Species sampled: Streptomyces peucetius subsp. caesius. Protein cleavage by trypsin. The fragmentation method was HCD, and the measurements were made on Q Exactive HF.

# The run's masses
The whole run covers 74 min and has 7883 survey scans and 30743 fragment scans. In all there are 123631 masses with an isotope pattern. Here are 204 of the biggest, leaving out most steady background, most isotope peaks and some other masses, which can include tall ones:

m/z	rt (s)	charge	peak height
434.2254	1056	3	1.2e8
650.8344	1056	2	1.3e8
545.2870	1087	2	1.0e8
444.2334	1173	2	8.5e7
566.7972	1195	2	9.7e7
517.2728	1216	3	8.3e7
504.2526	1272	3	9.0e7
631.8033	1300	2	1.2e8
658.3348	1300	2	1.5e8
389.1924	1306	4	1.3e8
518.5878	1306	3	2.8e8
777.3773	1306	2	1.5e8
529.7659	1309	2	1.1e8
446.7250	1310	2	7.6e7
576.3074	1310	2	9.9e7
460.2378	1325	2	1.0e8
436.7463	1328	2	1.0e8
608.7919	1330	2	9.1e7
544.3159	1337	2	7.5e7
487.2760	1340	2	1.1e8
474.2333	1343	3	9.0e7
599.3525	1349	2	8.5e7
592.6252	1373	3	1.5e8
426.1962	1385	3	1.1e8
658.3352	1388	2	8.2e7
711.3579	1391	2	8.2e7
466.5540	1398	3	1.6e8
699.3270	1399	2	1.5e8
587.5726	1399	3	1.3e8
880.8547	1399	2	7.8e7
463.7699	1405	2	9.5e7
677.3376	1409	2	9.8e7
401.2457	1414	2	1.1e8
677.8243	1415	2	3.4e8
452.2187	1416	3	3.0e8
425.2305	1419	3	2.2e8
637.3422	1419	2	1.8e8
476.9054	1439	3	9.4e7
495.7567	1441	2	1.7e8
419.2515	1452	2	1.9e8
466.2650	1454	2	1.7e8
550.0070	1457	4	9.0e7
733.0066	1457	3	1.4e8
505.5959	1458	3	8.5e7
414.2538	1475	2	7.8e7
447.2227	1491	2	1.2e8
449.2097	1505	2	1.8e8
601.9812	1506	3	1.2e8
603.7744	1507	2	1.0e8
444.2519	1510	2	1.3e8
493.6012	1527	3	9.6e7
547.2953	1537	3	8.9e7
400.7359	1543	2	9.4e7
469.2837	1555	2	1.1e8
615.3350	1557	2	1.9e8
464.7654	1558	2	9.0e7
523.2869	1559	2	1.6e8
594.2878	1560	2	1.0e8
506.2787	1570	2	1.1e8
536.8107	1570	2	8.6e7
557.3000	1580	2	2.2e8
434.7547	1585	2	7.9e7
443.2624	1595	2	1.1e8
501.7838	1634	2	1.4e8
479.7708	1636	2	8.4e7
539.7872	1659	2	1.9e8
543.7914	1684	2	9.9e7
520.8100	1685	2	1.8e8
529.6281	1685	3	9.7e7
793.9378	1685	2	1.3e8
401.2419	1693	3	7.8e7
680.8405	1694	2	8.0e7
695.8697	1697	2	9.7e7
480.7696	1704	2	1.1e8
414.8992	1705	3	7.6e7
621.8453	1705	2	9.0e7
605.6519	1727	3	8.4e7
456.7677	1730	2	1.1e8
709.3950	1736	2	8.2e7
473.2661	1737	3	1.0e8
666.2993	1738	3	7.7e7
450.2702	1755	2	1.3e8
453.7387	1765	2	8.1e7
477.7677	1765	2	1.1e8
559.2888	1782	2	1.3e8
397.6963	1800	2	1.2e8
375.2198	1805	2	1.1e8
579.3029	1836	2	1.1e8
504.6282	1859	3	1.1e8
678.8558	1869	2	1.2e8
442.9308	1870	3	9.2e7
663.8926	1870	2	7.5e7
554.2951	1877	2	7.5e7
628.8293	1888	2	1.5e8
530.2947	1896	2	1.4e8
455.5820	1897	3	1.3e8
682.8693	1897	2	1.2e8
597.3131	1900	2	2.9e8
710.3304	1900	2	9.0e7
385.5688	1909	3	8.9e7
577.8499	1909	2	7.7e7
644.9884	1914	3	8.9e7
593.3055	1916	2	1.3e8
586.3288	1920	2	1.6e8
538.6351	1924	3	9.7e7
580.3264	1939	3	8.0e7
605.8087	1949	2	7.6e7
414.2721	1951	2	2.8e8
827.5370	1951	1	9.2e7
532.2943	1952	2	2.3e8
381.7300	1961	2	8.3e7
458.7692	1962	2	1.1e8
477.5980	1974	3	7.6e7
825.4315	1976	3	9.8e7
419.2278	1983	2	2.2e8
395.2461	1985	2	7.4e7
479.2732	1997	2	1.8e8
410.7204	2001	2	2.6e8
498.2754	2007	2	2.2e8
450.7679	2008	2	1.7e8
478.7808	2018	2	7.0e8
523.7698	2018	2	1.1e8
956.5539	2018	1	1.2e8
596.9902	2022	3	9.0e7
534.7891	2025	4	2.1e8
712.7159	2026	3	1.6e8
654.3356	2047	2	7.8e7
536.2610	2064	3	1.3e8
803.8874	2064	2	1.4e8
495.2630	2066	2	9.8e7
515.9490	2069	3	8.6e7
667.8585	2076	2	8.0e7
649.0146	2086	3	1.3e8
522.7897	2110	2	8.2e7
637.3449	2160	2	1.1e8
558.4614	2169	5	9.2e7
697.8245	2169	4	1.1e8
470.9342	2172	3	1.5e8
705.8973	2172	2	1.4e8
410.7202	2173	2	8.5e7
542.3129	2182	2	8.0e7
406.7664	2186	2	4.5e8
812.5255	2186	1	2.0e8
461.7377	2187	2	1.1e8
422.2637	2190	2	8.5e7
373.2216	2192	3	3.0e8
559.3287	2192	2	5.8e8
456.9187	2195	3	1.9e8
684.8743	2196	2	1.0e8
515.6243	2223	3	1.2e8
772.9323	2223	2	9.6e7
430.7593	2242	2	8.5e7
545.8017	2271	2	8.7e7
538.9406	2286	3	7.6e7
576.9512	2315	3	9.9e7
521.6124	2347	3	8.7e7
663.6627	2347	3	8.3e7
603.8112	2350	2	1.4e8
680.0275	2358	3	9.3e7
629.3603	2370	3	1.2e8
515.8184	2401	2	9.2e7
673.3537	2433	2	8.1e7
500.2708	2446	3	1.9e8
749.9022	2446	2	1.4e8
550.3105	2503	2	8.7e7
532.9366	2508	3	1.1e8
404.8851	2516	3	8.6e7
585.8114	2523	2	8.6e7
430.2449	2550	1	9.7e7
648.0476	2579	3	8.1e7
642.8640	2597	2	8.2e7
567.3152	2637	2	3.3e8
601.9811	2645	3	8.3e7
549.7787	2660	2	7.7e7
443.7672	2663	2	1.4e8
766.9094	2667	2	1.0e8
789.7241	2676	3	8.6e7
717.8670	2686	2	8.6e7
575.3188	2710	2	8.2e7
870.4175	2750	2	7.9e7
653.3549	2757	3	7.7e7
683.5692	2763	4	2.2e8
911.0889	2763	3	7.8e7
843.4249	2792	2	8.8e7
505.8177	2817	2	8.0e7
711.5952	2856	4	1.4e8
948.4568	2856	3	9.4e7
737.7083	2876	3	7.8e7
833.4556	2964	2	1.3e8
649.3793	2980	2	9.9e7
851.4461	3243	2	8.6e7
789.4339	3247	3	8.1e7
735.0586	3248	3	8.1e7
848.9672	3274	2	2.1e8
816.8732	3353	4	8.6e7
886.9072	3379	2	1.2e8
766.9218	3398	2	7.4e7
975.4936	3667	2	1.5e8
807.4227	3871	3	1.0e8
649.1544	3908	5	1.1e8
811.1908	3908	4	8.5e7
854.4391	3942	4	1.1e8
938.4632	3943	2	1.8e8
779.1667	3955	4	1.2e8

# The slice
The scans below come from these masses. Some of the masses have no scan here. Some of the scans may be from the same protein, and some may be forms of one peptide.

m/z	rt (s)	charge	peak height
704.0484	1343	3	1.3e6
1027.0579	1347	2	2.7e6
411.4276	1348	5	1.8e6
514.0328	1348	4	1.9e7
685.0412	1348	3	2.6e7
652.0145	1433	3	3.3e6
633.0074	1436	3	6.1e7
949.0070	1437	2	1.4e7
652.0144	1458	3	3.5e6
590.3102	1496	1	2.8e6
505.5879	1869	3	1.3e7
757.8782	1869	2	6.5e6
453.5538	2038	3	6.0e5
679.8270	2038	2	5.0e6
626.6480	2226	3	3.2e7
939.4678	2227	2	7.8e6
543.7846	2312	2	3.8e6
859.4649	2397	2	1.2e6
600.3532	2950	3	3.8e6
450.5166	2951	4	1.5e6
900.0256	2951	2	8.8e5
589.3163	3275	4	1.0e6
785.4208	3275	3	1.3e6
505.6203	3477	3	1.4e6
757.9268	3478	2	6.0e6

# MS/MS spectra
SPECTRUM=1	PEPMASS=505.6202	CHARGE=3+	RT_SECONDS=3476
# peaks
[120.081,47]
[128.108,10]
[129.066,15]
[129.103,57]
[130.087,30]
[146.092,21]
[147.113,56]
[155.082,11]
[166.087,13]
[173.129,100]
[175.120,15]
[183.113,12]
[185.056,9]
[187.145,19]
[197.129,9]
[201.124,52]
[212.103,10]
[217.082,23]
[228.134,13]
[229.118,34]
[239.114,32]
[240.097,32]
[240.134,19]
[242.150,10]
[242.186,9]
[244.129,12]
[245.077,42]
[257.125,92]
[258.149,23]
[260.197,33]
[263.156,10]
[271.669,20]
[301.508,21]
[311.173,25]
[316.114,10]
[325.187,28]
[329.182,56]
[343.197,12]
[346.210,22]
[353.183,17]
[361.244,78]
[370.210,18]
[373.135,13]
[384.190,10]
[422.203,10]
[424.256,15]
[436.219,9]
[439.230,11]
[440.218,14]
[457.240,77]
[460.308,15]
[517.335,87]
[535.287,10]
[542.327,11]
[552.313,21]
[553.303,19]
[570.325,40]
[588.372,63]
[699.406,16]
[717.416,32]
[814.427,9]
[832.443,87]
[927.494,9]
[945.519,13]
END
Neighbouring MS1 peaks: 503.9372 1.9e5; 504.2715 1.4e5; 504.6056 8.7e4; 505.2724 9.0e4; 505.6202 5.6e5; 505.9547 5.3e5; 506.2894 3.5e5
Sequence: TVQQILDEAGVTLK [near certain]
Labelled peaks:
129.066,internal AG
129.103,y(1)-H2O
130.087,y(1)-NH3
147.113,y(1)
173.129,a(2)
183.113,b(2)-H2O
201.124,b(2)
217.082,internal DE-CO
228.134,internal VQ
229.118,internal LD
242.150,internal QI
242.186,y(2)-H2O
245.077,internal DE
257.125,internal QQ
260.197,y(2)
311.173,b(3)-H2O
316.114,internal DEA
329.182,b(3)
361.244,y(3)
370.210,internal QQI
373.135,internal DEAG
439.230,b(4)-H2O
440.218,b(4)-NH3
457.240,b(4)
517.335,y(5)
542.327,a(5)
552.313,b(5)-H2O
553.303,b(5)-NH3
570.325,b(5)
588.372,y(6)
699.406,y(7)-H2O
717.416,y(7)
814.427,y(8)-H2O
832.443,y(8)
945.519,y(9)

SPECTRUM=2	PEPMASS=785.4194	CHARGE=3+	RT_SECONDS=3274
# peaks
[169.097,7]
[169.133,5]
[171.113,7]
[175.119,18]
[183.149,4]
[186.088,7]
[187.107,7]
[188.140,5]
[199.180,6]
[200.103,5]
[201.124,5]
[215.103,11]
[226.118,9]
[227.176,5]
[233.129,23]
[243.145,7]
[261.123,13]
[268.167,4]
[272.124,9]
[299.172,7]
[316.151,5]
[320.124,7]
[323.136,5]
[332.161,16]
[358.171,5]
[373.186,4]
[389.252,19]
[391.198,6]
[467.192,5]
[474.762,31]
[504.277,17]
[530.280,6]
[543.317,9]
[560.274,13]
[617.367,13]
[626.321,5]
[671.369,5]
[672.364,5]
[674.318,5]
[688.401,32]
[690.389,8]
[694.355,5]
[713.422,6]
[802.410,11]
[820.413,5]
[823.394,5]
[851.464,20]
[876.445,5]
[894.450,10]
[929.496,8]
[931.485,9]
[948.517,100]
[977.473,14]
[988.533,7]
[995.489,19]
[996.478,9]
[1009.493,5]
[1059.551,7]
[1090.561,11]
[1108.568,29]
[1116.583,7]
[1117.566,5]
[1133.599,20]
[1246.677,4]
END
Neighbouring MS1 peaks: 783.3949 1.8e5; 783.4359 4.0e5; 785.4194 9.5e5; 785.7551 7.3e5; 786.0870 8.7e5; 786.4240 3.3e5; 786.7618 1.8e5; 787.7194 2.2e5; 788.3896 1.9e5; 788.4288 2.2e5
Sequence: VN[Deamidated]GFFKEATLLGQPYALDNKK [near certain]
Labelled peaks:
171.113,internal LG
186.088,internal GQ
187.107,a(2)
199.180,internal LL-CO
215.103,b(2)
226.118,internal QP
227.176,internal LL
233.129,internal PY-CO
243.145,internal NK
261.123,internal PY
272.124,b(3)
299.172,internal LGQ
320.124,internal N[Deamidated]GF
332.161,internal PYA
358.171,internal DNK
389.252,y(3)
467.192,internal N[Deamidated]GFF
474.762,y(8)^2
504.277,y(4)
530.280,y(9)-NH3^2
560.274,internal PYALD
617.367,y(5)
671.369,y(6)-NH3
674.318,internal PYALDN
688.401,y(6)
694.355,b(6)
823.394,b(7)
851.464,y(7)
894.450,b(8)
931.485,y(8)-NH3
948.517,y(8)
977.473,b(9)-H2O
995.489,b(9)
1059.551,y(9)-NH3
1090.561,b(10)-H2O
1108.568,b(10)
1116.583,y(10)-NH3
1133.599,y(10)
1246.677,y(11)

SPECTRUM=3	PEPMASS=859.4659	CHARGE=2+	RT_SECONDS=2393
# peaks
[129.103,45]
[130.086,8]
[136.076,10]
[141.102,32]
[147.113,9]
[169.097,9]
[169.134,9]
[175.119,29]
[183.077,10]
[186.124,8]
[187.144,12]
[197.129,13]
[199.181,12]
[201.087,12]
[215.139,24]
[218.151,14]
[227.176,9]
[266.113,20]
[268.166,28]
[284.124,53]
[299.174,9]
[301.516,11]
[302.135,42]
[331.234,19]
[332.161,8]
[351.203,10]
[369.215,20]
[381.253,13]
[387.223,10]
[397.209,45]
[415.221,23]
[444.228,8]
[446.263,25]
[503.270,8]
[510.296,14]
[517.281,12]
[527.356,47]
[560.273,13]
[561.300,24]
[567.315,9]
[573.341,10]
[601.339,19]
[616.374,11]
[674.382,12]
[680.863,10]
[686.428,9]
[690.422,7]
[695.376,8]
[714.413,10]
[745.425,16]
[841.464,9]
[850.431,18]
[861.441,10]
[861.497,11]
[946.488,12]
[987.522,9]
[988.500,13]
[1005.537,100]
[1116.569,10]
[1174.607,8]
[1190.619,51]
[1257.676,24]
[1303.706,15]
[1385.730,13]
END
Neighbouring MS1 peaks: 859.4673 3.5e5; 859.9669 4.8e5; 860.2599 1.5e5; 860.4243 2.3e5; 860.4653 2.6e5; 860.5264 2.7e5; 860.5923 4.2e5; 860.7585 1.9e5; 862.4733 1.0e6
Sequence: EATLLGQPYALDNK[Carbamidomethyl]K [toss-up]; else EATLLGQPYALD[Carbamidomethyl]NKK [long shot]
Labelled peaks (best match):
129.103,y(1)-H2O
130.086,y(1)-NH3
136.076,immonium Y
147.113,y(1)
183.077,b(2)-H2O
187.144,internal TL-CO
197.129,internal TL-H2O
199.181,internal LL-CO
201.087,b(2)
215.139,internal TL
227.176,internal LL
284.124,b(3)-H2O
299.174,internal LGQ
302.135,b(3)
332.161,internal PYA
387.223,a(4)
397.209,b(4)-H2O
415.221,b(4)
503.270,y(8)^2
510.296,b(5)-H2O
560.273,internal PYALD
561.300,y(4)
567.315,b(6)-H2O
674.382,y(5)
695.376,b(7)-H2O
745.425,y(6)
987.522,y(8)-H2O
1005.537,y(8)
1116.569,y(9)-NH3
1190.619,y(10)
1303.706,y(11)

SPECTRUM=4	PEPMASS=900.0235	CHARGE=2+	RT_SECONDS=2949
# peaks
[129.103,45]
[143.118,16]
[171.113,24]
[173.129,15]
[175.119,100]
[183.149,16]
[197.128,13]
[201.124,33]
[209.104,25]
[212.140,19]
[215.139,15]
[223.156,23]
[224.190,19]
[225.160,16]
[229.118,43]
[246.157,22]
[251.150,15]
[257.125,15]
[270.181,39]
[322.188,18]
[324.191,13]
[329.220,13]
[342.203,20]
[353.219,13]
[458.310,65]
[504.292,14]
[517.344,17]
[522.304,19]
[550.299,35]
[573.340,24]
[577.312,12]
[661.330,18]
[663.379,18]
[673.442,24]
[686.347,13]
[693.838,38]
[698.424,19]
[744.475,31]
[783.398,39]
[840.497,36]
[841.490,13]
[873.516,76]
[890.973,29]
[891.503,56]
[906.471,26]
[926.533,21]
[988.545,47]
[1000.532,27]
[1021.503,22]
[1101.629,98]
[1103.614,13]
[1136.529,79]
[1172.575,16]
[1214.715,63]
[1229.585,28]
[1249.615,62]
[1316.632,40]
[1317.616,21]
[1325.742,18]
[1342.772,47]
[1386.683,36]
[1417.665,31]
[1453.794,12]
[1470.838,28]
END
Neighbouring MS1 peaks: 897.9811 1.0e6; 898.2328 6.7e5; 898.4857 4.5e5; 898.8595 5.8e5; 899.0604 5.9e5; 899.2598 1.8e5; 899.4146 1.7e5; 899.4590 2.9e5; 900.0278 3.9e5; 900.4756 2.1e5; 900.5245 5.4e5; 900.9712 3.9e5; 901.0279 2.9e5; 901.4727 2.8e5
Sequence: KTVQQILDEAGVTLKR [near certain]
Labelled peaks:
175.119,y(1)
212.140,b(2)-H2O
329.220,b(3)
342.203,internal ILD
517.344,y(4)
663.379,y(12)-NH3^2
673.442,y(6)
698.424,b(6)
744.475,y(7)
873.516,y(8)
926.533,b(8)
988.545,y(9)
1101.629,y(10)
1214.715,y(11)
1325.742,y(12)-NH3
1342.772,y(12)
1453.794,y(13)-NH3
1470.838,y(13)

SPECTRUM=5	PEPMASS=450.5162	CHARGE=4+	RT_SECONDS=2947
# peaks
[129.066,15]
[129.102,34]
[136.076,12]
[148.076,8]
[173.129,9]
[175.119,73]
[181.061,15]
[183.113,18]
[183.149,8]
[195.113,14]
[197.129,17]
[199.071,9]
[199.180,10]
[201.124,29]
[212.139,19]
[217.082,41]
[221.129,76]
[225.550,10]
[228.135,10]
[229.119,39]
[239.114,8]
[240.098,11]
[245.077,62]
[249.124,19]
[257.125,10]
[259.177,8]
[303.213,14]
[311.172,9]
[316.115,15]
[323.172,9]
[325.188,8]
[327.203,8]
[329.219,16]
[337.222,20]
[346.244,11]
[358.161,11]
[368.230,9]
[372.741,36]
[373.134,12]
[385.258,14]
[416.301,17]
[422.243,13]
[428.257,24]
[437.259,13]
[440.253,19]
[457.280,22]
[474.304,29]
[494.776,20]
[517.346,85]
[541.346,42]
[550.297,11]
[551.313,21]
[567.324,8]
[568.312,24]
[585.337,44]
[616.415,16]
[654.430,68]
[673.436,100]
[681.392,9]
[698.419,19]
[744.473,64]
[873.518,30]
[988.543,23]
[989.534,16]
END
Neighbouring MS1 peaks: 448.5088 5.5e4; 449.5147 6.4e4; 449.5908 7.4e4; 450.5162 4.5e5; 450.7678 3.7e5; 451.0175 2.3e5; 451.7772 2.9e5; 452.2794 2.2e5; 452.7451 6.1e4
Same neutral mass as scan 4, at another charge and at about the same time. Recurring here: that scan's b(3), b(6), y(1), y(4), y(6), y(7), y(8) and y(9).
Sequence: KTVQQILDEAGVTLKR [near certain]
Labelled peaks:
129.066,internal AG
173.129,internal TV-CO
175.119,y(1)
183.113,internal TV-H2O
201.124,internal TV
212.139,b(2)-H2O
217.082,internal DE-CO
228.135,internal VQ
229.119,internal LD
245.077,internal DE
257.125,internal QQ
259.177,y(4)^2
303.213,y(2)
316.115,internal DEA
329.219,b(3)
337.222,y(6)^2
358.161,internal LDE
372.741,y(7)^2
373.134,internal DEAG
416.301,y(3)
428.257,y(8)-H2O^2
437.259,y(8)^2
440.253,b(4)-NH3
457.280,b(4)
494.776,y(9)^2
517.346,y(4)
551.313,y(10)^2
567.324,b(5)-H2O
568.312,b(5)-NH3
585.337,b(5)
616.415,y(5)
673.436,y(6)
681.392,b(6)-NH3
698.419,b(6)
744.473,y(7)
873.518,y(8)
988.543,y(9)

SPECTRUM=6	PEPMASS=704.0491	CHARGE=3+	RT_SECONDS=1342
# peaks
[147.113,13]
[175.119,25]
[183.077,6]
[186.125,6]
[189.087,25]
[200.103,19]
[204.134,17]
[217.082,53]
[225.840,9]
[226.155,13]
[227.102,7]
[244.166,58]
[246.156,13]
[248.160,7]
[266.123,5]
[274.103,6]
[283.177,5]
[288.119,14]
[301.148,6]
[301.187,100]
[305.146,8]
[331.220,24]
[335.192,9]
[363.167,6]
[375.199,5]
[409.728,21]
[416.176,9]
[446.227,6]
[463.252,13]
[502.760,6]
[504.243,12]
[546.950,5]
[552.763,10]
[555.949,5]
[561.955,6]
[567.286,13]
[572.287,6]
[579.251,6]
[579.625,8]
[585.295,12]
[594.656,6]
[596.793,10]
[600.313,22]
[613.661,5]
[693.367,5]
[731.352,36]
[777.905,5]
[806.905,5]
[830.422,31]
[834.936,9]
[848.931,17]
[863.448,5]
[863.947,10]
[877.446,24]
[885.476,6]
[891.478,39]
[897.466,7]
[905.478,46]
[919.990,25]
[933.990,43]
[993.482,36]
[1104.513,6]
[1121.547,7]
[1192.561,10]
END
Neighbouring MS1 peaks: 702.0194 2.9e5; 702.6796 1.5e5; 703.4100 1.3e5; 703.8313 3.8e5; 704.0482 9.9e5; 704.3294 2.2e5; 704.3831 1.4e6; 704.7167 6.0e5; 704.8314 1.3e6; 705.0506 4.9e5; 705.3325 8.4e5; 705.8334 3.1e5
Sequence: RVAEETTRAEGK[Carbamidomethyl]PEAALPK [long shot]; else RVAEETTRAEGKPEAALPK[Carbamidomethyl] [long shot]
Labelled peaks (best match):
147.113,y(1)
226.155,y(2)-H2O
244.166,y(2)
463.252,b(8)-H2O^2
567.286,b(5)-H2O
572.287,b(10)^2
585.295,b(5)
693.367,b(12)^2
877.446,b(16)^2
933.990,b(17)^2

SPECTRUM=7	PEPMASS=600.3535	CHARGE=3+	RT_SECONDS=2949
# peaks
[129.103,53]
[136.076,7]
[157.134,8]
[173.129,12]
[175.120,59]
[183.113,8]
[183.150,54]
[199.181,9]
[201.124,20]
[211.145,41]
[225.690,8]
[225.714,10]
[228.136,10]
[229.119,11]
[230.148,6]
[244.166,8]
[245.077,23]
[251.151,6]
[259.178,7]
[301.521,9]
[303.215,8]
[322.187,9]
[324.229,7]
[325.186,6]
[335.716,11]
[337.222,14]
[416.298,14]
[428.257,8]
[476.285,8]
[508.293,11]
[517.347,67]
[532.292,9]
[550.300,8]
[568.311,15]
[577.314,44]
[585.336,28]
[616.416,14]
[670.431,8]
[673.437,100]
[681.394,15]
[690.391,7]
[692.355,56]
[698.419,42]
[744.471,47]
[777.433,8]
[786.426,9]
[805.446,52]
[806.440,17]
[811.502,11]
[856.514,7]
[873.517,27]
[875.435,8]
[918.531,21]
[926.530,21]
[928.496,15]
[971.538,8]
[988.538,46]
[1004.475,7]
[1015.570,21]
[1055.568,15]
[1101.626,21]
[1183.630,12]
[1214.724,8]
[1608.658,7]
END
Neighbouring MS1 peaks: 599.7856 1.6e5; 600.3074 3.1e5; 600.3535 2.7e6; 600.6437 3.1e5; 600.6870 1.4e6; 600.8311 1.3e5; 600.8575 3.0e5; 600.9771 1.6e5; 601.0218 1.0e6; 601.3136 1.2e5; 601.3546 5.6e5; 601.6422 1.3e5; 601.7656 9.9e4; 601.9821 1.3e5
The same neutral mass as scan 5, at another charge and at about the same time. Shared peaks include that scan's y(4), y(4)^2, y(5), y(6), y(6)^2, y(7), y(8) and y(9).
Sequence: KTVQQILDEAGVTLKR [near certain]
Labelled peaks:
173.129,internal TV-CO
175.120,y(1)
183.113,internal TV-H2O
201.124,internal TV
228.136,internal VQ
229.119,internal LD
230.148,b(2)
245.077,internal DE
259.178,y(4)^2
303.215,y(2)
337.222,y(6)^2
416.298,y(3)
428.257,y(8)-H2O^2
517.347,y(4)
568.311,b(5)-NH3
585.336,b(5)
616.416,y(5)
673.437,y(6)
681.394,b(6)-NH3
698.419,b(6)
744.471,y(7)
811.502,b(7)
873.517,y(8)
926.530,b(8)
988.538,y(9)
1055.568,b(9)
1101.626,y(10)
1183.630,b(11)
1214.724,y(11)

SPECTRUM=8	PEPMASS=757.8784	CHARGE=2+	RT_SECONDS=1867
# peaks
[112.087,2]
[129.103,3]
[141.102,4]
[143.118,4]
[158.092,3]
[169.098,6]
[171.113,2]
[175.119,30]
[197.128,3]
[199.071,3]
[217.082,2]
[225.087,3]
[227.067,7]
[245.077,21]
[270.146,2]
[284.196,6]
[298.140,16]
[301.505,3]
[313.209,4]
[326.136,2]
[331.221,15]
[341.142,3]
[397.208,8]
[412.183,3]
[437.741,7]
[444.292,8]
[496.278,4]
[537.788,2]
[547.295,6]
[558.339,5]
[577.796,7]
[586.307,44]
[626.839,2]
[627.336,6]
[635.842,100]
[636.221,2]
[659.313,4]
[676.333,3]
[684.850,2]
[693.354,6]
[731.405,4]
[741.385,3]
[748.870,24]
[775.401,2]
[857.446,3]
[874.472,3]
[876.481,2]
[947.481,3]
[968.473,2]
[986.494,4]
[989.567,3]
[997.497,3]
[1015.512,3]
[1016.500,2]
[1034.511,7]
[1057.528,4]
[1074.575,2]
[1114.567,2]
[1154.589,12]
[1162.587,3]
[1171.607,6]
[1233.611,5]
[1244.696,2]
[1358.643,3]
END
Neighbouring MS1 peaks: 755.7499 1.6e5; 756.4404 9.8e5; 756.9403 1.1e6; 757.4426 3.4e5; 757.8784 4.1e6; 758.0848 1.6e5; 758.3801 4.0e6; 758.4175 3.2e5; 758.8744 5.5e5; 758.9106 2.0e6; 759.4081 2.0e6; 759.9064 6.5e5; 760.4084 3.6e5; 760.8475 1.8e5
Sequence: EDVPAEVVESERR [near certain]
Labelled peaks:
112.087,immonium R-NH3
141.102,internal PA-CO
158.092,y(1)-NH3
169.098,internal PA
175.119,y(1)
197.128,internal VP
217.082,a(2)
227.067,b(2)-H2O
245.077,b(2)
298.140,internal PAE
313.209,y(2)-H2O
326.136,b(3)-H2O
331.221,y(2)
397.208,internal VPAE
437.741,y(7)^2
496.278,internal PAEVV
547.295,y(4)
577.796,y(10)-NH3^2
586.307,y(10)^2
626.839,y(11)-H2O^2
635.842,y(11)^2
659.313,y(5)-NH3
676.333,y(5)
693.354,y(12)^2
748.870,precursor-H2O^2
775.401,y(6)
857.446,y(7)-NH3
874.472,y(7)
986.494,y(8)-NH3
1057.528,y(9)-NH3
1154.589,y(10)-NH3
1171.607,y(10)

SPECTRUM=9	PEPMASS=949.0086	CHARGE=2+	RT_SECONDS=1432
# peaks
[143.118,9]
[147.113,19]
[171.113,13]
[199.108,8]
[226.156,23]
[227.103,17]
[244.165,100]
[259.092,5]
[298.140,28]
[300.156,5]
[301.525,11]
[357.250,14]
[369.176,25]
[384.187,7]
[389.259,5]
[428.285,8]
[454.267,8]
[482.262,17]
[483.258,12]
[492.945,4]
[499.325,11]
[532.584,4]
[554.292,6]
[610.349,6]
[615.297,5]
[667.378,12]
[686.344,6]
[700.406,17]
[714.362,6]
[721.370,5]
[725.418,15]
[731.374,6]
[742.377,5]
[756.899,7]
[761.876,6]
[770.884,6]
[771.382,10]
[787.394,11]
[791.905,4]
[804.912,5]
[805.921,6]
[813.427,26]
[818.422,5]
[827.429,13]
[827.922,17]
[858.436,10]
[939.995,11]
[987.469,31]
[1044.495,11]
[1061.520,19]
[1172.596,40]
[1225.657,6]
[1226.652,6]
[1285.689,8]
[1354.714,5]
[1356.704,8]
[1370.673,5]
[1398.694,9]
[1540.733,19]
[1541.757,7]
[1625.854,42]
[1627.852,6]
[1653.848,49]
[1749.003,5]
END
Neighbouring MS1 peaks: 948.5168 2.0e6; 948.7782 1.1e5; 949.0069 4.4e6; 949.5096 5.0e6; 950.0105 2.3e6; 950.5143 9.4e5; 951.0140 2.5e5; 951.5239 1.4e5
Sequence: VAEETTRAEGKPEAALPK [near certain]
Labelled peaks:
143.118,a(2)
147.113,y(1)
171.113,b(2)
199.108,internal PE-CO
226.156,y(2)-H2O
227.103,internal PE
244.165,y(2)
259.092,internal EE
298.140,internal PEA
300.156,b(3)
357.250,y(3)
369.176,internal PEAA
428.285,y(4)
482.262,internal PEAAL
499.325,y(5)
610.349,y(6)-H2O
725.418,y(7)
761.876,b(15)-H2O^2
770.884,b(15)^2
771.382,b(15)^2+i
787.394,b(7)
818.422,b(16)-H2O^2
827.429,b(16)^2
858.436,b(8)
939.995,precursor-H2O^2
987.469,b(9)
1044.495,b(10)
1172.596,b(11)
1398.694,b(13)
1625.854,a(16)
1653.848,b(16)

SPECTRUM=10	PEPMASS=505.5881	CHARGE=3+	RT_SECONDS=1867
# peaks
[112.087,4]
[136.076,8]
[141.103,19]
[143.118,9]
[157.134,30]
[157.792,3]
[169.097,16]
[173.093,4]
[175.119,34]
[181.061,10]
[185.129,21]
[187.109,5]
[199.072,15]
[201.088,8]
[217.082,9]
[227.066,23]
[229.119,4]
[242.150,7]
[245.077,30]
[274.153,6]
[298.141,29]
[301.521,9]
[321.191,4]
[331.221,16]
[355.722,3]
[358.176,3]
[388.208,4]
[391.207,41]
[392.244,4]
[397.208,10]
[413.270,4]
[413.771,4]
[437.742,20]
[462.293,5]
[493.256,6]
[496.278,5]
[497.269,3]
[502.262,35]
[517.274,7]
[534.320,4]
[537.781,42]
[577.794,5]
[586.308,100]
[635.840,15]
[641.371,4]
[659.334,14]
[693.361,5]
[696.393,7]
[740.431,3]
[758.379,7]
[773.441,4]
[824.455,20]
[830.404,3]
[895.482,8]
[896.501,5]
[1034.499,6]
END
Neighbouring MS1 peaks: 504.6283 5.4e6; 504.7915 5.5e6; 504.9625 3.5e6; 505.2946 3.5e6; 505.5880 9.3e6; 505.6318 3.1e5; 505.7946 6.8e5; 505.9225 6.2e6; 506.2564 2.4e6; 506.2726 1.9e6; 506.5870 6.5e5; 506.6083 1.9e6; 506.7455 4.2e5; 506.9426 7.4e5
The same neutral mass as scan 8, in a different charge state and at about the same time. Recurring here: that scan's b(2), y(1), y(2), y(7)^2, y(10)^2, y(11)^2 and y(12)^2.
Sequence: EDVPAEVVESERR [near certain]
Labelled peaks:
112.087,immonium R-NH3
141.103,internal PA-CO
169.097,internal PA
173.093,internal AE-CO
175.119,y(1)
201.088,internal AE
217.082,a(2)
227.066,b(2)-H2O
229.119,internal EV
245.077,b(2)
274.153,y(4)^2
298.141,internal PAE
331.221,y(2)
388.208,y(6)^2
391.207,y(10)^3
397.208,internal VPAE
437.742,y(7)^2
493.256,y(8)-H2O^2
496.278,internal PAEVV
502.262,y(8)^2
537.781,y(9)^2
577.794,y(10)-NH3^2
586.308,y(10)^2
635.840,y(11)^2
693.361,y(12)^2
758.379,y(6)-NH3

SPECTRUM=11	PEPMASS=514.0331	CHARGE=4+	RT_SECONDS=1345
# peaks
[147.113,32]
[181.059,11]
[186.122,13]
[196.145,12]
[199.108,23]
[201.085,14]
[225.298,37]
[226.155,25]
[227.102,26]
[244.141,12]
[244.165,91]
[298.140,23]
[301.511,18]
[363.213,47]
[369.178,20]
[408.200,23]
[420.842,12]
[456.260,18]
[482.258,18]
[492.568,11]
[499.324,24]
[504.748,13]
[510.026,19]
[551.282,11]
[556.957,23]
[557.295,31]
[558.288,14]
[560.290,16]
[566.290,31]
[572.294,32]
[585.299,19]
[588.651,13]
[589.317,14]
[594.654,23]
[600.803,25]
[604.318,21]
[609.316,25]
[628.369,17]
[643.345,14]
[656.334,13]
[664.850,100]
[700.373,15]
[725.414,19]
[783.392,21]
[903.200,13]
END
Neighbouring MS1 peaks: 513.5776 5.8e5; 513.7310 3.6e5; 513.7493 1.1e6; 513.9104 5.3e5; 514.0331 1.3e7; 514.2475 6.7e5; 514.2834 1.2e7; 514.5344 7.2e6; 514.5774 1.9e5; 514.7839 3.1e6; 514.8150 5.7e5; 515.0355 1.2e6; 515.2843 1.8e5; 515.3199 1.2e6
Compared with scan 9, the neutral mass is about 156.10 Da heavier. The peaks in common include that scan's y(1), y(2), y(5) and y(7). Shifted by that mass: that scan's b(3) to 456.260 (b(4) here).
Sequence: RVAEETTRAEGKPEAALPK [near certain]
Labelled peaks:
147.113,y(1)
186.122,internal GK
199.108,internal PE-CO
226.155,y(2)-H2O
227.102,internal PE
244.165,y(2)
298.140,internal PEA
363.213,y(7)^2
369.178,internal PEAA
456.260,b(4)
482.258,internal PEAAL
499.324,y(5)
566.290,b(16)^3
572.294,b(10)^2
585.299,b(5)
600.803,b(11)^2
628.369,y(6)
656.334,b(12)-NH3^2
664.850,b(12)^2
725.414,y(7)

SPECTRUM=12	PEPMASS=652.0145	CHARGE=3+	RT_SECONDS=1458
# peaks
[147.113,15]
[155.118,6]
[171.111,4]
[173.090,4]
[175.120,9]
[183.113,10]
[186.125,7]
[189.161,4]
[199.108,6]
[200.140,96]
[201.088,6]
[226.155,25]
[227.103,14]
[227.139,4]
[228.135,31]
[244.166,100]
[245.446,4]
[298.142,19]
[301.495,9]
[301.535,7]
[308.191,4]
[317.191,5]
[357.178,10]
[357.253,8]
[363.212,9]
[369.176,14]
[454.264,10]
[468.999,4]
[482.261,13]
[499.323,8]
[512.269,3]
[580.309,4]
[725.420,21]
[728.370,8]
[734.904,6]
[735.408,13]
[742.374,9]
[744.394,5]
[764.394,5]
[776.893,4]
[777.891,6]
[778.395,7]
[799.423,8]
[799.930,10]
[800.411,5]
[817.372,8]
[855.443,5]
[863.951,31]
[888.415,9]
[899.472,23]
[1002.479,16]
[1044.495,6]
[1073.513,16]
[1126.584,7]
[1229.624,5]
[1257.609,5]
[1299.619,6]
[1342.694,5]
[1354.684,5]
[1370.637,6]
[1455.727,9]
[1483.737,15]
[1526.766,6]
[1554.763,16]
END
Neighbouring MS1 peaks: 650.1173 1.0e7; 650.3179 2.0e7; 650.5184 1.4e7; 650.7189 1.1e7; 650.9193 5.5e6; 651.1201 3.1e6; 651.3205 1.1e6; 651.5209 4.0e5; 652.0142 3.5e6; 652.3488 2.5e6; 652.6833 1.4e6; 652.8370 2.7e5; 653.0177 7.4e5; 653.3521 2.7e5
Relative to scan 9, this peptide measures about 57.02 Da heavier. Shared peaks include scan 9's y(1), y(2), y(3), y(5) and y(7). Shifted by that mass: that scan's b(2) to 228.135, b(3) to 357.178, b(9) to 1044.495, b(11) to 1229.624, b(13) to 1455.727.
Sequence: [Carbamidomethyl]-VAEETTRAEGKPEAALPK [very likely]
Labelled peaks:
147.113,y(1)
173.090,internal AE-CO
186.125,internal GK
199.108,internal PE-CO
200.140,a(2)
201.088,internal AE
226.155,y(2)-H2O
227.103,internal PE
227.139,y(2)-NH3
228.135,b(2)
244.166,y(2)
298.142,internal PEA
357.178,b(3)
357.253,y(3)
363.212,y(7)^2
369.176,internal PEAA
482.261,internal PEAAL
499.323,y(5)
725.420,y(7)
728.370,b(13)^2
734.904,y(14)^2
799.423,y(15)^2
799.930,y(15)^2+i
855.443,y(16)-NH3^2
863.951,y(16)^2
899.472,y(17)^2
1044.495,b(9)
1229.624,b(11)
1455.727,b(13)
1526.766,b(14)

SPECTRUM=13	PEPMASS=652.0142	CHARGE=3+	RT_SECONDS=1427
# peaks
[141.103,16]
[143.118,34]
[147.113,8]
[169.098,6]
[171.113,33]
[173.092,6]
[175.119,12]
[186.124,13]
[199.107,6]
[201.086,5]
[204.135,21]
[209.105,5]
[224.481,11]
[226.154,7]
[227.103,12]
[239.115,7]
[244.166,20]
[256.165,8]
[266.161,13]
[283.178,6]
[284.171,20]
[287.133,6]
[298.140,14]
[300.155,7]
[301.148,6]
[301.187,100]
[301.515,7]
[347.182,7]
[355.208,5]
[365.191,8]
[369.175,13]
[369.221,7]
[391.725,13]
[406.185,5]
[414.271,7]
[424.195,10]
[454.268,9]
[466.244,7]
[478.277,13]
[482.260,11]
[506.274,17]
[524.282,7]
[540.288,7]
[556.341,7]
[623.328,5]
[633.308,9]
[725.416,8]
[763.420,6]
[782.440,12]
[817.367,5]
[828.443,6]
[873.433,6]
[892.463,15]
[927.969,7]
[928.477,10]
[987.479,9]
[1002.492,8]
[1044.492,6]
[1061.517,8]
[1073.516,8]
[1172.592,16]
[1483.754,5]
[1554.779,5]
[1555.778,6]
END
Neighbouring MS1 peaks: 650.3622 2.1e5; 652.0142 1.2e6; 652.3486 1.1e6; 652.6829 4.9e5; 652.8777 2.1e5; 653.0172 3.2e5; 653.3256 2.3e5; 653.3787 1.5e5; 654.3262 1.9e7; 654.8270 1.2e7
Sequence: no confident match

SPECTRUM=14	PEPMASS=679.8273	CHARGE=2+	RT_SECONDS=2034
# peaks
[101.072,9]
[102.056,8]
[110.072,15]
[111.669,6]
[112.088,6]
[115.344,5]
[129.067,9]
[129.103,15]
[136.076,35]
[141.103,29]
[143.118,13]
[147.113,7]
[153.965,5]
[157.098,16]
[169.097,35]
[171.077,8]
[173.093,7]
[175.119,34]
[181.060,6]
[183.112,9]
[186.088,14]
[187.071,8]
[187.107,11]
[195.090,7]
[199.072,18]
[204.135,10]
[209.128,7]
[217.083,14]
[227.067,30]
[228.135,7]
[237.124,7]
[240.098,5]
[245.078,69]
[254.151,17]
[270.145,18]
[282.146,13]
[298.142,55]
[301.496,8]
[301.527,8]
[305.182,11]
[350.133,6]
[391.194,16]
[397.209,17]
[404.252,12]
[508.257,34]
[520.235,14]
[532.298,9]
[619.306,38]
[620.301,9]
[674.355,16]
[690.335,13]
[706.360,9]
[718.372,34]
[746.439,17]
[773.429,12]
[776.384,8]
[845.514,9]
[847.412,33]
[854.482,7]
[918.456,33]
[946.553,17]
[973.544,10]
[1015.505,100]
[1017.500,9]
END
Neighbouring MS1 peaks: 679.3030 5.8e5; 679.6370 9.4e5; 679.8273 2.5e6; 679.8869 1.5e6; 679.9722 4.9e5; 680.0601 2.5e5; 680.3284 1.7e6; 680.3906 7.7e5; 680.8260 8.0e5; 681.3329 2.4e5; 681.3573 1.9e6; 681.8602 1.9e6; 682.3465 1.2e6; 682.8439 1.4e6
Against scan 8, this peptide measures about 156.10 Da lighter. The peaks in common include scan 8's b(2) and y(1). Moved by the same mass: that scan's y(4) to 391.194 (y(3) here), y(5) to 520.235 (y(4) here), y(6) to 619.306 (y(5) here), y(7) to 718.372 (y(6) here), y(10) to 1015.505 (y(9) here).
Sequence: EDVPAEVVESER [near certain]
Labelled peaks:
102.056,a(1)
112.088,immonium R-NH3
141.103,internal PA-CO
169.097,internal PA
175.119,y(1)
217.083,a(2)
227.067,b(2)-H2O
245.078,b(2)
298.142,internal PAE
391.194,y(3)
397.209,internal VPAE
508.257,y(9)^2
520.235,y(4)
619.306,y(5)
718.372,y(6)
847.412,y(7)
918.456,y(8)
1015.505,y(9)

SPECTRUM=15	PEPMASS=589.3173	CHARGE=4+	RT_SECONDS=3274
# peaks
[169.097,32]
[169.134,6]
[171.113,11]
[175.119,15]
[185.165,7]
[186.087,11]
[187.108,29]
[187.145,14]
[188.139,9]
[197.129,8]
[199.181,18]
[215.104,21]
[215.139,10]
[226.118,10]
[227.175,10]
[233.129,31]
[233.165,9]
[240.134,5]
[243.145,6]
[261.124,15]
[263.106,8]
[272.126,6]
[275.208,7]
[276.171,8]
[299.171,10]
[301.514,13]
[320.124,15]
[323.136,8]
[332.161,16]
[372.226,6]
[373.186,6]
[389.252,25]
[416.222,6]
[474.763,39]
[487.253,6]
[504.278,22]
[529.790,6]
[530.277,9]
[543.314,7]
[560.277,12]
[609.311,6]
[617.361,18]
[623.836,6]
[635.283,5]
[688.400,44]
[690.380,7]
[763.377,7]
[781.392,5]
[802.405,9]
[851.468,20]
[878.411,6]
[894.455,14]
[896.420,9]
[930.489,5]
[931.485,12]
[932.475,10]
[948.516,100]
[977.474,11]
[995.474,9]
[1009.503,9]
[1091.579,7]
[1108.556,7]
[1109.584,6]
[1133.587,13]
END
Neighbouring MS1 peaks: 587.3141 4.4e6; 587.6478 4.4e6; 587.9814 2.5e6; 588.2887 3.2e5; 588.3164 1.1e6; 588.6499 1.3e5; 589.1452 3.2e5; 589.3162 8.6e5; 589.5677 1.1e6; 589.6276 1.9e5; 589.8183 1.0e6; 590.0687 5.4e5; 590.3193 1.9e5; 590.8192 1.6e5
Same neutral mass as scan 2, at another charge and at about the same time. Recurring here: scan 2's y(3), y(4), y(5), y(6), y(7), y(8), y(8)^2 and y(10).
Sequence: VN[Deamidated]GFFKEATLLGQPYALDNKK [very likely]
Labelled peaks:
171.113,internal LG
186.087,internal GQ
187.108,a(2)
187.145,internal TL-CO
197.129,internal TL-H2O
199.181,internal LL-CO
215.104,b(2)
215.139,internal TL
226.118,internal QP
227.175,internal LL
233.129,internal PY-CO
243.145,internal NK
261.124,internal PY
272.126,b(3)
275.208,y(2)
276.171,internal FK
299.171,internal LGQ
320.124,internal N[Deamidated]GF
332.161,internal PYA
372.226,y(3)-NH3
389.252,y(3)
474.763,y(8)^2
487.253,y(4)-NH3
504.278,y(4)
529.790,y(9)-H2O^2
530.277,y(9)-NH3^2
617.361,y(5)
623.836,y(11)^2
688.400,y(6)
851.468,y(7)
930.489,y(8)-H2O
931.485,y(8)-NH3
948.516,y(8)
977.474,b(9)-H2O
995.474,b(9)
1108.556,b(10)
1133.587,y(10)

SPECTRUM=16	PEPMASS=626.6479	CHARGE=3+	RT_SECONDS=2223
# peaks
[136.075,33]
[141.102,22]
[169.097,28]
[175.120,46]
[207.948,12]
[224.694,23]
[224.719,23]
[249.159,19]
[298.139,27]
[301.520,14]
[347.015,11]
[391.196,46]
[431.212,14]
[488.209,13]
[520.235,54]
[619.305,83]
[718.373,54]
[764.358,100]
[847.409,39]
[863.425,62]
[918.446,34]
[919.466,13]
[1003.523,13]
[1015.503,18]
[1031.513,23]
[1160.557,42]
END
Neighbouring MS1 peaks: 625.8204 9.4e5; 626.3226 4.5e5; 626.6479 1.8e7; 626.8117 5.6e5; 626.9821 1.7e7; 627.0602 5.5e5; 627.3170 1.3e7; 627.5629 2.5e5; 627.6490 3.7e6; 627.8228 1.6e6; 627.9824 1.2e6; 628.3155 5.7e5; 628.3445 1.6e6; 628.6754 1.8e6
Against scan 14, the neutral mass is about 519.28 Da heavier. Recurring here: scan 14's y(1), y(3), y(4), y(5), y(6), y(7), y(8) and y(9). Moved by the same mass: that scan's b(2) to 764.358 (b(6) here).
Sequence: YLSREDVPAEVVESER [near certain]
Labelled peaks:
136.075,immonium Y
141.102,internal PA-CO
169.097,internal PA
175.120,y(1)
249.159,a(2)
298.139,internal PAE
391.196,y(3)
488.209,internal SRED
520.235,y(4)
619.305,y(5)
718.373,y(6)
764.358,b(6)
847.409,y(7)
863.425,b(7)
918.446,y(8)
1003.523,a(9)
1015.503,y(9)
1031.513,b(9)
1160.557,b(10)

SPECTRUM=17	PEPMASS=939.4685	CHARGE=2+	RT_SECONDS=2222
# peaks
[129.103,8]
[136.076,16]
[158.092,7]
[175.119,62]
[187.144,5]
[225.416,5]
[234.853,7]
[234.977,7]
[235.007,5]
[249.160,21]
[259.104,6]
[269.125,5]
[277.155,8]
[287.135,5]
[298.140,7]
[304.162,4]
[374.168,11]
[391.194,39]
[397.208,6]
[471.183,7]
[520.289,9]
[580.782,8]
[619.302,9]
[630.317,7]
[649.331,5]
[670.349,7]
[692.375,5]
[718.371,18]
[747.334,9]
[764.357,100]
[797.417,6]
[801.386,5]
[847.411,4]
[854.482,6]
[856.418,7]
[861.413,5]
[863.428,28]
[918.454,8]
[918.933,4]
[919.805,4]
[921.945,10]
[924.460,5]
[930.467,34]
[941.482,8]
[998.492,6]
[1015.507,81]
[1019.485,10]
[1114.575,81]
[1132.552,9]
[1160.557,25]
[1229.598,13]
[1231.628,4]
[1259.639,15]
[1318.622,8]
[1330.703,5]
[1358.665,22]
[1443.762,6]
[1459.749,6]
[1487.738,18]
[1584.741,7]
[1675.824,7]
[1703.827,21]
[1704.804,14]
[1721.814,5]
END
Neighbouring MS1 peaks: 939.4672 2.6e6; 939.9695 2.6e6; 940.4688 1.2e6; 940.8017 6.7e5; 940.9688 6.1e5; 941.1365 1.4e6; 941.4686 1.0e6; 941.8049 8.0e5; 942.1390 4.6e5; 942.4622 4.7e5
The same neutral mass as scan 16, in a different charge state and at about the same time. Shared peaks include scan 16's b(10), y(1), y(3), y(5), y(6), y(7), y(8) and y(9).
Sequence: YLSREDVPAEVVESER [near certain]
Labelled peaks:
136.076,immonium Y
158.092,y(1)-NH3
175.119,y(1)
249.160,a(2)
277.155,b(2)
287.135,y(2)-NH3
298.140,internal PAE
304.162,y(2)
374.168,y(3)-NH3
391.194,y(3)
397.208,internal VPAE
520.289,b(4)
580.782,b(10)^2
619.302,y(5)
630.317,b(11)^2
649.331,b(5)
718.371,y(6)
747.334,b(6)-NH3
764.357,b(6)
801.386,y(14)^2
847.411,y(7)
863.428,b(7)
918.454,y(8)
930.467,precursor-H2O^2
1015.507,y(9)
1114.575,y(10)
1160.557,b(10)
1229.598,y(11)
1231.628,a(11)
1259.639,b(11)
1459.749,a(13)
1487.738,b(13)
1584.741,y(14)-NH3
1675.824,a(15)
1703.827,b(15)

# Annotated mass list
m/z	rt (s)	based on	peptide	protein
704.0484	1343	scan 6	RVAEETTRAEGK[Carbamidomethyl]PEAALPK (only a guess)	tsf, if the peptide is right
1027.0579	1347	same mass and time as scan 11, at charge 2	RVAEETTRAEGKPEAALPK	tsf
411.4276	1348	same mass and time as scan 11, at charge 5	RVAEETTRAEGKPEAALPK	tsf
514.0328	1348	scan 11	RVAEETTRAEGKPEAALPK	tsf
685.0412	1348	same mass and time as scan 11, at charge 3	RVAEETTRAEGKPEAALPK	tsf
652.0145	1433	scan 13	unknown	-
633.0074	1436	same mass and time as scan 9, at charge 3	VAEETTRAEGKPEAALPK	tsf
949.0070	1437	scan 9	VAEETTRAEGKPEAALPK	tsf
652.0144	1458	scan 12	[Carbamidomethyl]-VAEETTRAEGKPEAALPK	tsf
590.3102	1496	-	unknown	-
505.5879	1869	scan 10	EDVPAEVVESERR	tsf
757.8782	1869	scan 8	EDVPAEVVESERR	tsf
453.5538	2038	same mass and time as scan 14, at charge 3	EDVPAEVVESER	tsf
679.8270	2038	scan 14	EDVPAEVVESER	tsf
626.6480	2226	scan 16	YLSREDVPAEVVESER	tsf
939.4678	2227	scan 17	YLSREDVPAEVVESER	tsf
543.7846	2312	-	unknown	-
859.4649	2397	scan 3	EATLLGQPYALDNK[Carbamidomethyl]K (uncertain)	tsf, if the peptide is right
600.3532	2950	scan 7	KTVQQILDEAGVTLKR	tsf
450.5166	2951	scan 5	KTVQQILDEAGVTLKR	tsf
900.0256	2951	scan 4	KTVQQILDEAGVTLKR	tsf
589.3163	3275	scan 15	VN[Deamidated]GFFKEATLLGQPYALDNKK	tsf
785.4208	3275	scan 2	VN[Deamidated]GFFKEATLLGQPYALDNKK	tsf
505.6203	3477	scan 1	TVQQILDEAGVTLK	tsf
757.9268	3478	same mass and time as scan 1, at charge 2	TVQQILDEAGVTLK	tsf

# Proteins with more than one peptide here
- Scans 1, 2, 4, 5, 7, 8, 9, 10, 11, 12, 14, 15, 16 and 17: 8 peptides of Elongation factor Ts (tsf, A0ABY6ICE8). These scans cover residues 195-229 and 235-270 of its 278 residues. Scans 3 and 6 may belong here too.